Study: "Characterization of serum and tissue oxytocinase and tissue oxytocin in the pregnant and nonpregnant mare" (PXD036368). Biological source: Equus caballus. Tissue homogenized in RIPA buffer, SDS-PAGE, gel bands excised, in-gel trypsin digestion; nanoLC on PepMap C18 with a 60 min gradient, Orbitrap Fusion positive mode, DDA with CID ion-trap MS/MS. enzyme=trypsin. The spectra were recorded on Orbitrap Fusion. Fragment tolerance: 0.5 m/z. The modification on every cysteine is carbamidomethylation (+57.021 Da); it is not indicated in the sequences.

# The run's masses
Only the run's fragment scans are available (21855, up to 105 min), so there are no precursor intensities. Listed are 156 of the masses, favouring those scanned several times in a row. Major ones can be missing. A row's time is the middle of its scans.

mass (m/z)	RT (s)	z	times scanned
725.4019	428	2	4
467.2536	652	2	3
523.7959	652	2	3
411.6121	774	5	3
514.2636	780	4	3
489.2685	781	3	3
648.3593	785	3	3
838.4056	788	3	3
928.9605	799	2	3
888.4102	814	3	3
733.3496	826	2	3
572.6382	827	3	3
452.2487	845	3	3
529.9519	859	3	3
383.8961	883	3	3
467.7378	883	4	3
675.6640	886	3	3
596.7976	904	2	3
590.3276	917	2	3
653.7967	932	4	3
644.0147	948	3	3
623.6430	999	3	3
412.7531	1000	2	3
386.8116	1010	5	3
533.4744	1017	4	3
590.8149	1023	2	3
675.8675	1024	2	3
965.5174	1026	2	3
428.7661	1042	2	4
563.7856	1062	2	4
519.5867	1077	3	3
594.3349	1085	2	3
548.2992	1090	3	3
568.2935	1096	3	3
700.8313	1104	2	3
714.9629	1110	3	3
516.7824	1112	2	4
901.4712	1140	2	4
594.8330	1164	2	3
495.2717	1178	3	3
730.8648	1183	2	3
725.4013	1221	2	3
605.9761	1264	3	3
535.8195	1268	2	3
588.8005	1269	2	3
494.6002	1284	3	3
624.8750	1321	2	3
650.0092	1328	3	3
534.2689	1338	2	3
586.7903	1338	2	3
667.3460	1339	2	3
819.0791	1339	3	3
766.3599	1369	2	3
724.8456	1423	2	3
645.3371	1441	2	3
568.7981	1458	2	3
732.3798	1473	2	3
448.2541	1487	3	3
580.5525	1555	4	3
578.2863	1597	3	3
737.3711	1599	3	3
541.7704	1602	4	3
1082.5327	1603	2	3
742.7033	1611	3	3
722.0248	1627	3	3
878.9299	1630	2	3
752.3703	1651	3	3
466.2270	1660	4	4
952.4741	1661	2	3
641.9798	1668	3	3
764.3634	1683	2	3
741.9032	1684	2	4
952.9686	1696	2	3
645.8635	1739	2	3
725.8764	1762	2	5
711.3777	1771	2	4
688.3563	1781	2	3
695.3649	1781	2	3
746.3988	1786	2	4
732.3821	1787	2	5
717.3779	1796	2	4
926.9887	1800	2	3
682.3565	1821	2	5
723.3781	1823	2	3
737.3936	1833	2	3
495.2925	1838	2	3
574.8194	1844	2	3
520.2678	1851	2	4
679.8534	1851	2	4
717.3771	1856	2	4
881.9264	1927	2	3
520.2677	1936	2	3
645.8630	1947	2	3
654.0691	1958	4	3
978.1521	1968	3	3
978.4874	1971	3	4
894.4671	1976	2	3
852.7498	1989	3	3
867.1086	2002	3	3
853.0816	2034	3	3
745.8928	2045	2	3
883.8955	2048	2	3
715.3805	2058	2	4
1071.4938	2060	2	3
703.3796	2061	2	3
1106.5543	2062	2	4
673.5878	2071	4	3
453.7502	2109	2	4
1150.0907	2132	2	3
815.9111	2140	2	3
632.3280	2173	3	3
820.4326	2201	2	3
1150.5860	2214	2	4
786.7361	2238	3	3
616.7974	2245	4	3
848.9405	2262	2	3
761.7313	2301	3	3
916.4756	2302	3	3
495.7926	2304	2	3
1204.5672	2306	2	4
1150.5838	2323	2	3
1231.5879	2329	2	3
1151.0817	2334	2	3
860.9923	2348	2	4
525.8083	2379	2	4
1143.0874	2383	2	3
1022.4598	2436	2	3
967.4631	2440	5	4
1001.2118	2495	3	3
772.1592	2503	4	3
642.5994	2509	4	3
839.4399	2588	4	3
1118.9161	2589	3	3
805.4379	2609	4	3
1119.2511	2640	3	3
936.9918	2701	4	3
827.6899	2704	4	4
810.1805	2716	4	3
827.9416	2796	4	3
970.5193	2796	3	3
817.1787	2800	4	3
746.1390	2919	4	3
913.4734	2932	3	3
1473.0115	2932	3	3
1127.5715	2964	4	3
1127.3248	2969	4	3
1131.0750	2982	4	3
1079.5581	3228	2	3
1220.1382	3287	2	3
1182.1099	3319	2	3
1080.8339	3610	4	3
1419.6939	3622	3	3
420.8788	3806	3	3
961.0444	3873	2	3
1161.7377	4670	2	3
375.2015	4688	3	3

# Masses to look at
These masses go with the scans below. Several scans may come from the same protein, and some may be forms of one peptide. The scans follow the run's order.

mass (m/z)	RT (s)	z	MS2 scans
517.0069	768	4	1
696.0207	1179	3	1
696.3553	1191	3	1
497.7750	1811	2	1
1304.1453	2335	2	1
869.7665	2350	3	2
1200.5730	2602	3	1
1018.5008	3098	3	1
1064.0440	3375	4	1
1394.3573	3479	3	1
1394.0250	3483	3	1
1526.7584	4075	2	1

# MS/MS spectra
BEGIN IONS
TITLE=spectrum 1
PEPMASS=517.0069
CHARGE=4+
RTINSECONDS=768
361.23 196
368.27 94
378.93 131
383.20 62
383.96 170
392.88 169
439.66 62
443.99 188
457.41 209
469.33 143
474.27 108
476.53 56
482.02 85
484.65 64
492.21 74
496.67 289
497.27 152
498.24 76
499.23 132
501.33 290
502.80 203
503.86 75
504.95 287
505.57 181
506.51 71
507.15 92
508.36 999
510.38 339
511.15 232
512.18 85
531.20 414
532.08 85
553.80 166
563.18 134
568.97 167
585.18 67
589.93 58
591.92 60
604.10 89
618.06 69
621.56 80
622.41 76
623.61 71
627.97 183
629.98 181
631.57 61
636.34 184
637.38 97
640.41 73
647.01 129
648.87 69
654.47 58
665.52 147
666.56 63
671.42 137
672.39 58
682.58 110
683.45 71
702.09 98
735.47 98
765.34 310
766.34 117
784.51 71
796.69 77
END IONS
Best candidate: not identified

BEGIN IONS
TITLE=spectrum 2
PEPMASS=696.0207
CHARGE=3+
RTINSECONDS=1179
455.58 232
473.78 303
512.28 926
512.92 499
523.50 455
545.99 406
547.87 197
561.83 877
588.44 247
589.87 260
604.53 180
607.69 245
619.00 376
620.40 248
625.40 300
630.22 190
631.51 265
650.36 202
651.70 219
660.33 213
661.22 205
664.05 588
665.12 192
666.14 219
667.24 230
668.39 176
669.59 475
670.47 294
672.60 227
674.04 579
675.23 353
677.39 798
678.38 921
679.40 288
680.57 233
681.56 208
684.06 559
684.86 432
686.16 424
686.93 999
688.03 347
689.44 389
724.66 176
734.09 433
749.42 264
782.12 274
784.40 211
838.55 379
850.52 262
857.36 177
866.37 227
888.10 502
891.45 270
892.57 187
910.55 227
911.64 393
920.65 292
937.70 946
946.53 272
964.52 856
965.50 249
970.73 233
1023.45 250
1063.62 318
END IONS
Best candidate: VM(+15.99)PHTEAQIVNTETGTLTK, probability 99%
Protein: Medium-chain acyl-CoA ligase ACSF2, mitochondrial (ACSF2, A0A3Q2KMW6)
Interpreted peaks: 512.28: b9^2+ | 561.83: b10^2+ | 619.00: b11^2+ | 620.40: y6 | 669.59: b12^2+ | 734.09: b13^2+ | 749.42: y7 | 784.40: b14^2+ | 850.52: y8 | 910.55: b8 | 920.65: y17^2+ | 964.52: y9 | 965.50: y9 M+1 | 970.73: b18^2+ | 1023.45: b9 | 1063.62: y10

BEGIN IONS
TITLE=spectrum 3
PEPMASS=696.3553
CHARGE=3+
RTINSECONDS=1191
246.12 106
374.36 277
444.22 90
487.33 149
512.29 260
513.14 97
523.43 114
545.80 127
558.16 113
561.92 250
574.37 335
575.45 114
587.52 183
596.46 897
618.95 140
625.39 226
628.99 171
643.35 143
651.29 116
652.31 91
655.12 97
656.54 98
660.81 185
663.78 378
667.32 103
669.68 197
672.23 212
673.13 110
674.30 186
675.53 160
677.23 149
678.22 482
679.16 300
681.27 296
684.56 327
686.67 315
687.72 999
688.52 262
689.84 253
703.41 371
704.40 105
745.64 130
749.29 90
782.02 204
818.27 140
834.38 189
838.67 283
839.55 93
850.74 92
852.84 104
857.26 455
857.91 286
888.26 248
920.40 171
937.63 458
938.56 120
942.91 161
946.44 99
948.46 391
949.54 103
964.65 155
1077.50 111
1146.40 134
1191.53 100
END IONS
Best candidate: VM(+15.99)PHTEAQIVNTETGTLTK as its M+1 isotope, probability 60% / none of these, probability 40%
Protein: Medium-chain acyl-CoA ligase ACSF2, mitochondrial (ACSF2, A0A3Q2KMW6), if the peptide is right
Interpreted peaks: 444.22: y4-H2O | 512.29: b9^2+ | 561.92: b10^2+ | 618.95: b11^2+ | 669.68: b12^2+ | 749.29: y7 | 920.40: y17^2+ or b17^2+ | 964.65: y9

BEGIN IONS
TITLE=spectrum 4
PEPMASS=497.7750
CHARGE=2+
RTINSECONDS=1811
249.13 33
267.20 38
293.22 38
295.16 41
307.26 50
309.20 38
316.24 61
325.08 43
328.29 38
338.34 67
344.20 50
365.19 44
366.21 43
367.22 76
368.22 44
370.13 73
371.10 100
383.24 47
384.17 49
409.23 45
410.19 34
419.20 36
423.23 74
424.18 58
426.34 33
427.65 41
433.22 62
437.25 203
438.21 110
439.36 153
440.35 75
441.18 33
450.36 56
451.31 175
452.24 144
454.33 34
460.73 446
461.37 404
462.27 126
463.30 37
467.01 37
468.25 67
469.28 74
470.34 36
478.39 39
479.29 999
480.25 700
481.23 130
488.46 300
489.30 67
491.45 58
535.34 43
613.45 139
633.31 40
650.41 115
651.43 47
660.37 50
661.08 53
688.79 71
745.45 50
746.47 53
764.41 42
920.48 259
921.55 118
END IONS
Best candidate: HLQGVGDLR, probability 35% / none of these, probability 65%
Protein: Family with sequence similarity 81 member B (FAM81B, F6RXN3), if the peptide is right
Interpreted peaks: 419.20: b4-NH3 | 488.46: p-H2O^2+ | 535.34: b5

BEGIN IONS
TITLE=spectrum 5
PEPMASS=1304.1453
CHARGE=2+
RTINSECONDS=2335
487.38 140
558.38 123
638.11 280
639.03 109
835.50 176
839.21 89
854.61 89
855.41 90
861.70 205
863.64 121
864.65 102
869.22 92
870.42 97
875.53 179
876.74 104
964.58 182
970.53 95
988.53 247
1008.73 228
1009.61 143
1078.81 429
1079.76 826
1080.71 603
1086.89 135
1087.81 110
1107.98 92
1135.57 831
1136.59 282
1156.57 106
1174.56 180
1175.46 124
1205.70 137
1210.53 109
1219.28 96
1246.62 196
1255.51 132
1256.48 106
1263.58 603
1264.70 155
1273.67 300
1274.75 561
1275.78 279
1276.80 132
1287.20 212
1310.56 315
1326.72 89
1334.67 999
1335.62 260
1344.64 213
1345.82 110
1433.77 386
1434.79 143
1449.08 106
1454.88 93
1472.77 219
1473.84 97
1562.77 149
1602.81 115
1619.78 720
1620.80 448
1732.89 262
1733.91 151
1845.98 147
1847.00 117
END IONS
Best candidate: AVSSAM(+15.99)AQLLGEVAQGNENYAGIAAR, probability 99%
Protein: Talin 1 (TLN1, A0A9L0T6A2)
Interpreted peaks: 487.38: y5 | 558.38: y6 | 835.50: y8 | 875.53: b9 | 964.58: y9 | 970.53: b10-H2O | 988.53: b10 | 1135.57: y11 | 1136.59: y11 M+1 | 1156.57: b12-H2O | 1174.56: b12 | 1175.46: b12 M+1 | 1219.28: y24^2+ | 1246.62: y12-NH3 | 1263.58: y12 | 1264.70: y12 M+1 | 1273.67: b13 | 1326.72: b14-H2O | 1334.67: y13 | 1335.62: y13 M+1 | 1344.64: b14 | 1345.82: b14 M+1 | 1433.77: y14 | 1434.79: y14 M+1 | 1472.77: b15 | 1473.84: b15 M+1 | 1562.77: y15 | 1602.81: y16-NH3 | 1619.78: y16 | 1620.80: y16 M+1 | 1732.89: y17 | 1733.91: y17 M+1 | 1845.98: y18 | 1847.00: y18 M+1

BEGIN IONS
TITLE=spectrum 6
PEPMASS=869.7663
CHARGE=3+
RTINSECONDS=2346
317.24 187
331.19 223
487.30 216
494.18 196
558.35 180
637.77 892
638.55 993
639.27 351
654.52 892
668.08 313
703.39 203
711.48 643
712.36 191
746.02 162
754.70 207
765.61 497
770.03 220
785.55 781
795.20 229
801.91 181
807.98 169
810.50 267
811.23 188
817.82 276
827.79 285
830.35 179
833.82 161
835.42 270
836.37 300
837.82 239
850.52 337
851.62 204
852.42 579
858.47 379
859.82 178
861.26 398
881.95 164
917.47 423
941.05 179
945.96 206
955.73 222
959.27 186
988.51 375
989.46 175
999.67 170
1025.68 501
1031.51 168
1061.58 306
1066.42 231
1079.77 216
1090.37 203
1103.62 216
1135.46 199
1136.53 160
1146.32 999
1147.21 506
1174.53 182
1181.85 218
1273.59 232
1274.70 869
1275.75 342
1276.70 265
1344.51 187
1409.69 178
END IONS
Same neutral mass as scan 5, in a different charge state and at about the same time. The peaks in common include scan 5's b10, b12, b13, b14, y5, y6, y8 and y11.
Best candidate: AVSSAM(+15.99)AQLLGEVAQGNENYAGIAAR, probability 90%
Protein: Talin 1 (TLN1, A0A9L0T6A2)
Interpreted peaks: 317.24: y3 | 487.30: y5 | 558.35: y6 | 637.77: b13^2+ | 668.08: y13^2+ | 703.39: y7-H2O | 765.61: b16^2+ | 810.50: y16^2+ | 835.42: y8 | 988.51: b10 | 989.46: b10 M+1 | 1025.68: b20^2+ | 1135.46: y11 | 1136.53: y11 M+1 | 1146.32: b23^2+ | 1174.53: b12 | 1181.85: b24^2+ | 1273.59: b13 | 1344.51: b14

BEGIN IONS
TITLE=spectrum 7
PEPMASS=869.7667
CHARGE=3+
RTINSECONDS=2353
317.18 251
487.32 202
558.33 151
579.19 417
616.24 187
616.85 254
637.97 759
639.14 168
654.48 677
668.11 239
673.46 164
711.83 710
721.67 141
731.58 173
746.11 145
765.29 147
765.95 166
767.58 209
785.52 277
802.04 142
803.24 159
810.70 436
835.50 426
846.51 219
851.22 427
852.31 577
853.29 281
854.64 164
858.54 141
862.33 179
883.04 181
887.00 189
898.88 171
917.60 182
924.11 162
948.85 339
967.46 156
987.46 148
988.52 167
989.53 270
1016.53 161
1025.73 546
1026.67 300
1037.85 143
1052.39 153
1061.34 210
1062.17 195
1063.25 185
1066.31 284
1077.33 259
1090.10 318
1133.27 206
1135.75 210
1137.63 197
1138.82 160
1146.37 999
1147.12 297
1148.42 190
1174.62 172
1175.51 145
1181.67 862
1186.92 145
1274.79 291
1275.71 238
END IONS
Same precursor as scan 6 and at about the same time. Recurring here: that scan's b23^2+, b24^2+, y3, y5, y6, y8, y13^2+ and y16^2+.
Best candidate: AVSSAM(+15.99)AQLLGEVAQGNENYAGIAAR, probability 90%
Protein: Talin 1 (TLN1, A0A9L0T6A2)
Interpreted peaks: 317.18: y3 | 487.32: y5 | 558.33: y6 | 616.24: b7-H2O | 668.11: y13^2+ | 765.29: b16^2+ | 810.70: y16^2+ | 835.50: y8 | 887.00: b18^2+ | 987.46: y19^2+ | 988.52: b10 | 1016.53: b20-H2O^2+ | 1025.73: b20^2+ | 1146.37: b23^2+ | 1174.62: b12 | 1181.67: b24^2+

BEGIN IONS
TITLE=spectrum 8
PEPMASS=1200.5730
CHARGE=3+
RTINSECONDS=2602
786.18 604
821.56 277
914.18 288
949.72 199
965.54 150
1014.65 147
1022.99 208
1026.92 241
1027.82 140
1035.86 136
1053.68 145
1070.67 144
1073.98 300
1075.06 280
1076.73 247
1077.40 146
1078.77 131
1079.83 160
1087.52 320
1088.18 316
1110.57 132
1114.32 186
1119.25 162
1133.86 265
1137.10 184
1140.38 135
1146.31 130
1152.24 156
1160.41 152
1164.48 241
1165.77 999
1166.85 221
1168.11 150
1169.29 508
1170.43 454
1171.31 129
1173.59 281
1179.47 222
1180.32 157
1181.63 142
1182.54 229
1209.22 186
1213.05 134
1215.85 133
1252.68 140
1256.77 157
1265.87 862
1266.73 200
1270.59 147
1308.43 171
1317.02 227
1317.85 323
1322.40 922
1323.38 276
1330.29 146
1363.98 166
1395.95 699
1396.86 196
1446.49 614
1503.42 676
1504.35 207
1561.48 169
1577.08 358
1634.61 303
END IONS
Best candidate: FGQDFNTFLEAGVEM(+15.99)AGQAPSQEDRAQVVSNLK, probability 99%
Protein: Talin 1 (TLN1, A0A9L0T6A2)
Interpreted peaks: 786.18: y14^2+ | 821.56: y15^2+ | 914.18: y17^2+ | 949.72: y18^2+ | 1014.65: y9 | 1022.99: y19^2+ | 1070.67: b9 | 1087.52: y20^2+ | 1137.10: y21^2+ | 1165.77: y22^2+ | 1182.54: b10-NH3 | 1265.87: y24^2+ | 1270.59: b11 | 1322.40: y25^2+ | 1395.95: y26^2+ | 1446.49: y27^2+ | 1503.42: y28^2+ | 1577.08: y29^2+ | 1634.61: y30^2+

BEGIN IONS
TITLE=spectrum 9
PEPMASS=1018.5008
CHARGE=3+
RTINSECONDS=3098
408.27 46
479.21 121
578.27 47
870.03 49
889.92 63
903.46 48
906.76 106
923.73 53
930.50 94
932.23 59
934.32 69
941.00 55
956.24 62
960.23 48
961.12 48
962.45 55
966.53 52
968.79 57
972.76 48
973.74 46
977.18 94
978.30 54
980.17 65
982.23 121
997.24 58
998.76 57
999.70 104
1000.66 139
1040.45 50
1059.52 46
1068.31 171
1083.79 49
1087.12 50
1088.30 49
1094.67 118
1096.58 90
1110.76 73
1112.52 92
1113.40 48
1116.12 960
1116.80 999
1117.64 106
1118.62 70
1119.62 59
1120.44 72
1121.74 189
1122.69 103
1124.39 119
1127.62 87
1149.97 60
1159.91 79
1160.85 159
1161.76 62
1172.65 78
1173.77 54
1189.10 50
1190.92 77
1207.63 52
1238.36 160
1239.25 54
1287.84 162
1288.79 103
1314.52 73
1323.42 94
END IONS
Best candidate: TEDSGLQTQVIAAATQCALSTSQLVACTK as its M+1 isotope, probability 85% / none of these, probability 15%
Protein: Talin 1 (TLN1, A0A9L0T6A2)
Interpreted peaks: 408.27: y3 | 479.21: y4 | 578.27: y5 | 870.03: y16^2+ | 906.76: y8 | 923.73: b18^2+ | 941.00: y18^2+ | 980.17: b19^2+ | 1059.52: b10 | 1094.67: y10 | 1172.65: b11 | 1173.77: b11 M+1 | 1207.63: y11 | 1238.36: b24^2+ | 1287.84: b25^2+ | 1323.42: b26^2+

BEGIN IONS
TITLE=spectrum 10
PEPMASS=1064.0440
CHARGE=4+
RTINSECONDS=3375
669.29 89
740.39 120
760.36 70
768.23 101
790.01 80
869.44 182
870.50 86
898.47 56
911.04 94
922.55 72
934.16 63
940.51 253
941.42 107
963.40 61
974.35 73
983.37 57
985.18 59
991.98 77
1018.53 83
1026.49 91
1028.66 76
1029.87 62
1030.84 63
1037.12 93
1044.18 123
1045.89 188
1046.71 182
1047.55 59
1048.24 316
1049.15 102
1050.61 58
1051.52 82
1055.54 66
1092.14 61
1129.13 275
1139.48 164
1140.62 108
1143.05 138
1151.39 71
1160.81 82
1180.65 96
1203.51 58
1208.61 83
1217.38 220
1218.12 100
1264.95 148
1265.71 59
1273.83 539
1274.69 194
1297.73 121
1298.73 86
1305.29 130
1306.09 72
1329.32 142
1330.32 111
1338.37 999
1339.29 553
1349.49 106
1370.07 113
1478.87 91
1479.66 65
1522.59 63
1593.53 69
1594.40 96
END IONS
Best candidate: EGISQEALHTQM(+15.99)LTAVQEISHLIEPLASAAQAEASQLGHK, probability 98%
Protein: Talin 1 (TLN1, A0A9L0T6A2)
Interpreted peaks: 669.29: y6 | 740.39: y7 | 790.01: y16^2+ | 869.44: y8 | 870.50: y8 M+1 | 911.04: y18^2+ | 922.55: y9-H2O | 940.51: y9 | 941.42: y9 M+1 | 991.98: b18^2+ | 1048.24: b19^2+ | 1050.61: y10-H2O | 1051.52: y10-NH3 | 1092.14: b20^2+ | 1129.13: b32^3+ | 1139.48: y11 | 1140.62: y11 M+1 | 1160.81: b21^2+ | 1217.38: b22^2+ | 1264.95: y24^2+ or b23-H2O^2+ | 1273.83: b23^2+ | 1297.73: y13 | 1298.73: y13 M+1 | 1305.29: y25-H2O^2+ or b37^3+ | 1329.32: b24-H2O^2+ | 1338.37: b24^2+ | 1478.87: b27^2+ | 1593.53: b30^2+ | 1594.40: y30^2+

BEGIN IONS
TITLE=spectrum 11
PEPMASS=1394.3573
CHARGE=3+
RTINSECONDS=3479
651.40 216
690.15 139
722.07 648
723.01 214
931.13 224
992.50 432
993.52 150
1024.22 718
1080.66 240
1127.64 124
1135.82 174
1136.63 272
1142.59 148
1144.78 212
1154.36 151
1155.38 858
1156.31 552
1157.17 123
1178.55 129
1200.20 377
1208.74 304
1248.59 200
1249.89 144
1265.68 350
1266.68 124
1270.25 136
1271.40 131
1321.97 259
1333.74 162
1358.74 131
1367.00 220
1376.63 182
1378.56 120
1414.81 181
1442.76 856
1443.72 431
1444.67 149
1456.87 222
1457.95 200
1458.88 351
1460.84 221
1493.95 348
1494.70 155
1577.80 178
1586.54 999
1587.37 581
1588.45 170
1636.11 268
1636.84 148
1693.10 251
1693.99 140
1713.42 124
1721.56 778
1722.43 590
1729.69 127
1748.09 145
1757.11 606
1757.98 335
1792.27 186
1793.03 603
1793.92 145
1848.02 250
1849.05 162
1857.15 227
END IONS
Best candidate: QNLLQAAGN(+0.98)VGQASGELLQQIGESDTDPHFQDVLM(+15.99)QLAK, probability 25% / QNLLQAAGNVGQASGELLQQIGESDTDPHFQDVLM(+15.99)QLAK as its M+1 isotope, probability 25% / QN(+0.98)LLQAAGNVGQASGELLQQIGESDTDPHFQDVLM(+15.99)QLAK, probability 10% / QNLLQ(+0.98)AAGNVGQASGELLQQIGESDTDPHFQDVLM(+15.99)QLAK, probability 10% / none of these, probability 30%
Protein: Talin 1 (TLN1, A0A9L0T6A2), if the peptide is right
Interpreted peaks under the best match: 651.40: b6-NH3 | 722.07: y12^2+ | 931.13: y16^2+ | 992.50: b10-H2O | 1024.22: y18^2+ | 1080.66: y19^2+ | 1144.78: y20^2+ | 1178.55: b12-NH3 | 1208.74: y10 or y21^2+ | 1248.59: b13-H2O | 1321.97: y23^2+ | 1414.81: y25^2+ | 1442.76: y12 | 1443.72: y12 M+1 | 1493.95: y27^2+ | 1586.54: y29^2+ | 1636.11: y30^2+ | 1721.56: y32^2+ | 1757.11: y33^2+ | 1793.03: y34^2+ | 1848.02: y35-H2O^2+ | 1857.15: y35^2+

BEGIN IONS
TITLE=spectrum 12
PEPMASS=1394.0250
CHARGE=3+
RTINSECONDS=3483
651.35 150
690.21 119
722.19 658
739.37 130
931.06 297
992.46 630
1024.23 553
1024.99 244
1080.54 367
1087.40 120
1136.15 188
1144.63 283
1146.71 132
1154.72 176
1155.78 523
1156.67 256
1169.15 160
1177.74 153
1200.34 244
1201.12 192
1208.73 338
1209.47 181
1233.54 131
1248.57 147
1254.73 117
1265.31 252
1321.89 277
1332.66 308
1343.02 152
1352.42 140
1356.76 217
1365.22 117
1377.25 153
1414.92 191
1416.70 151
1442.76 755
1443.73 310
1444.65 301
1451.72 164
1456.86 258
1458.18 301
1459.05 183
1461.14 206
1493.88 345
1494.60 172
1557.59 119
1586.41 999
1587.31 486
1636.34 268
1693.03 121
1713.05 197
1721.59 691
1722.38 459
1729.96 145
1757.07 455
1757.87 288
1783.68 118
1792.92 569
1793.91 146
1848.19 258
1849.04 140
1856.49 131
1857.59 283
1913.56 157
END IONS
Best candidate: QNLLQAAGNVGQASGELLQQIGESDTDPHFQDVLM(+15.99)QLAK, probability 90%
Protein: Talin 1 (TLN1, A0A9L0T6A2)
Interpreted peaks: 651.35: b6-NH3 | 739.37: b7 | 931.06: y16^2+ | 992.46: b10-NH3 | 1024.23: y18^2+ | 1080.54: y19^2+ | 1144.63: y20^2+ | 1208.73: y10 or y21^2+ | 1248.57: b13-NH3 | 1265.31: y22^2+ | 1321.89: y23^2+ | 1377.25: y24-H2O^2+ | 1414.92: y25^2+ | 1442.76: y12 | 1443.73: y12 M+1 | 1458.18: y26^2+ | 1493.88: y27^2+ | 1557.59: y13 or y28^2+ | 1586.41: y29^2+ | 1693.03: y31^2+ | 1721.59: y32^2+ | 1757.07: y33^2+ | 1856.49: y35^2+

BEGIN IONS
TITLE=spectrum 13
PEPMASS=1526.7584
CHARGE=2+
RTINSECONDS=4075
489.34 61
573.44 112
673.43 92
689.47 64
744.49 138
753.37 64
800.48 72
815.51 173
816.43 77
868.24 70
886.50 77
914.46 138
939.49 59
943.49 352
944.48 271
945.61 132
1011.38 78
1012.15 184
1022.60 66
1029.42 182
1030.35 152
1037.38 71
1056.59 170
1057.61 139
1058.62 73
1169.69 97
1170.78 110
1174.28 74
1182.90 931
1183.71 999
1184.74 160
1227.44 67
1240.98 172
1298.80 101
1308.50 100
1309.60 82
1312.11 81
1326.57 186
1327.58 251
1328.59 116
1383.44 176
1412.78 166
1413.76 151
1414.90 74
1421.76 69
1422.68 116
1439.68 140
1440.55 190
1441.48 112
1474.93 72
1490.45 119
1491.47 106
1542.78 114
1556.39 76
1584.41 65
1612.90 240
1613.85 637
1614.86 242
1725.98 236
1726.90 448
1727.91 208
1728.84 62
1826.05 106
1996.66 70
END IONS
Best candidate: GTEWVDPEDPTVIAEN(+0.98)ELLGAAAAIEAAAK, probability 95%
Protein: Talin 1 (TLN1, A0A9L0T6A2)
Interpreted peaks: 489.34: y5 | 573.44: b5 | 673.43: y7 | 744.49: y8 | 815.51: y9 | 816.43: y9 M+1 | 886.50: y10 | 914.46: b8 | 943.49: y11 | 944.48: y11 M+1 | 1011.38: b9-H2O | 1029.42: b9 | 1056.59: y12 | 1057.61: y12 M+1 | 1169.69: y13 | 1174.28: y24-H2O^2+ | 1182.90: y24^2+ | 1227.44: b11 | 1298.80: y14 | 1308.50: b12-H2O | 1309.60: b12-H2O M+1 | 1326.57: b12 | 1383.44: y27^2+ | 1413.76: y15 | 1414.90: y15 M+1 | 1421.76: b13-H2O | 1422.68: b13-NH3 | 1439.68: b13 | 1542.78: y16 | 1613.85: y17 | 1614.86: y17 M+1 | 1726.90: y18 | 1727.91: y18 M+1 | 1826.05: y19

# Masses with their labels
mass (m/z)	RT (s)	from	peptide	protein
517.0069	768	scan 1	unlabelled	-
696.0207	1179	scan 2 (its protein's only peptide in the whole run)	VM(+15.99)PHTEAQIVNTETGTLTK	ACSF2 (rests on one peptide)
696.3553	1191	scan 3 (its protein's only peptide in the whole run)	VM(+15.99)PHTEAQIVNTETGTLTK as its M+1 isotope (uncertain)	ACSF2, if the peptide is right (rests on one peptide)
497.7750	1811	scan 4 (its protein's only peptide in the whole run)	HLQGVGDLR (only a guess)	FAM81B, if the peptide is right (rests on one peptide)
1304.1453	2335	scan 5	AVSSAM(+15.99)AQLLGEVAQGNENYAGIAAR	TLN1
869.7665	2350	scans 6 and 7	AVSSAM(+15.99)AQLLGEVAQGNENYAGIAAR	TLN1
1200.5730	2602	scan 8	FGQDFNTFLEAGVEM(+15.99)AGQAPSQEDRAQVVSNLK	TLN1
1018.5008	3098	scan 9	TEDSGLQTQVIAAATQCALSTSQLVACTK as its M+1 isotope	TLN1
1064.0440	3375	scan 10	EGISQEALHTQM(+15.99)LTAVQEISHLIEPLASAAQAEASQLGHK	TLN1
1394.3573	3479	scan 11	QNLLQAAGN(+0.98)VGQASGELLQQIGESDTDPHFQDVLM(+15.99)QLAK (only a guess)	TLN1, if the peptide is right
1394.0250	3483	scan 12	QNLLQAAGNVGQASGELLQQIGESDTDPHFQDVLM(+15.99)QLAK	TLN1
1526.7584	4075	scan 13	GTEWVDPEDPTVIAEN(+0.98)ELLGAAAAIEAAAK	TLN1

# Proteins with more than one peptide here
- Scans 5, 6, 7, 8, 9, 10, 12 and 13: 6 peptides of Talin 1 (TLN1, A0A9L0T6A2). These scans cover residues 635-673, 693-721, 1097-1122, 1274-1306, 1691-1730 and 2395-2424 of its 2644 residues. Scan 11 may belong here too.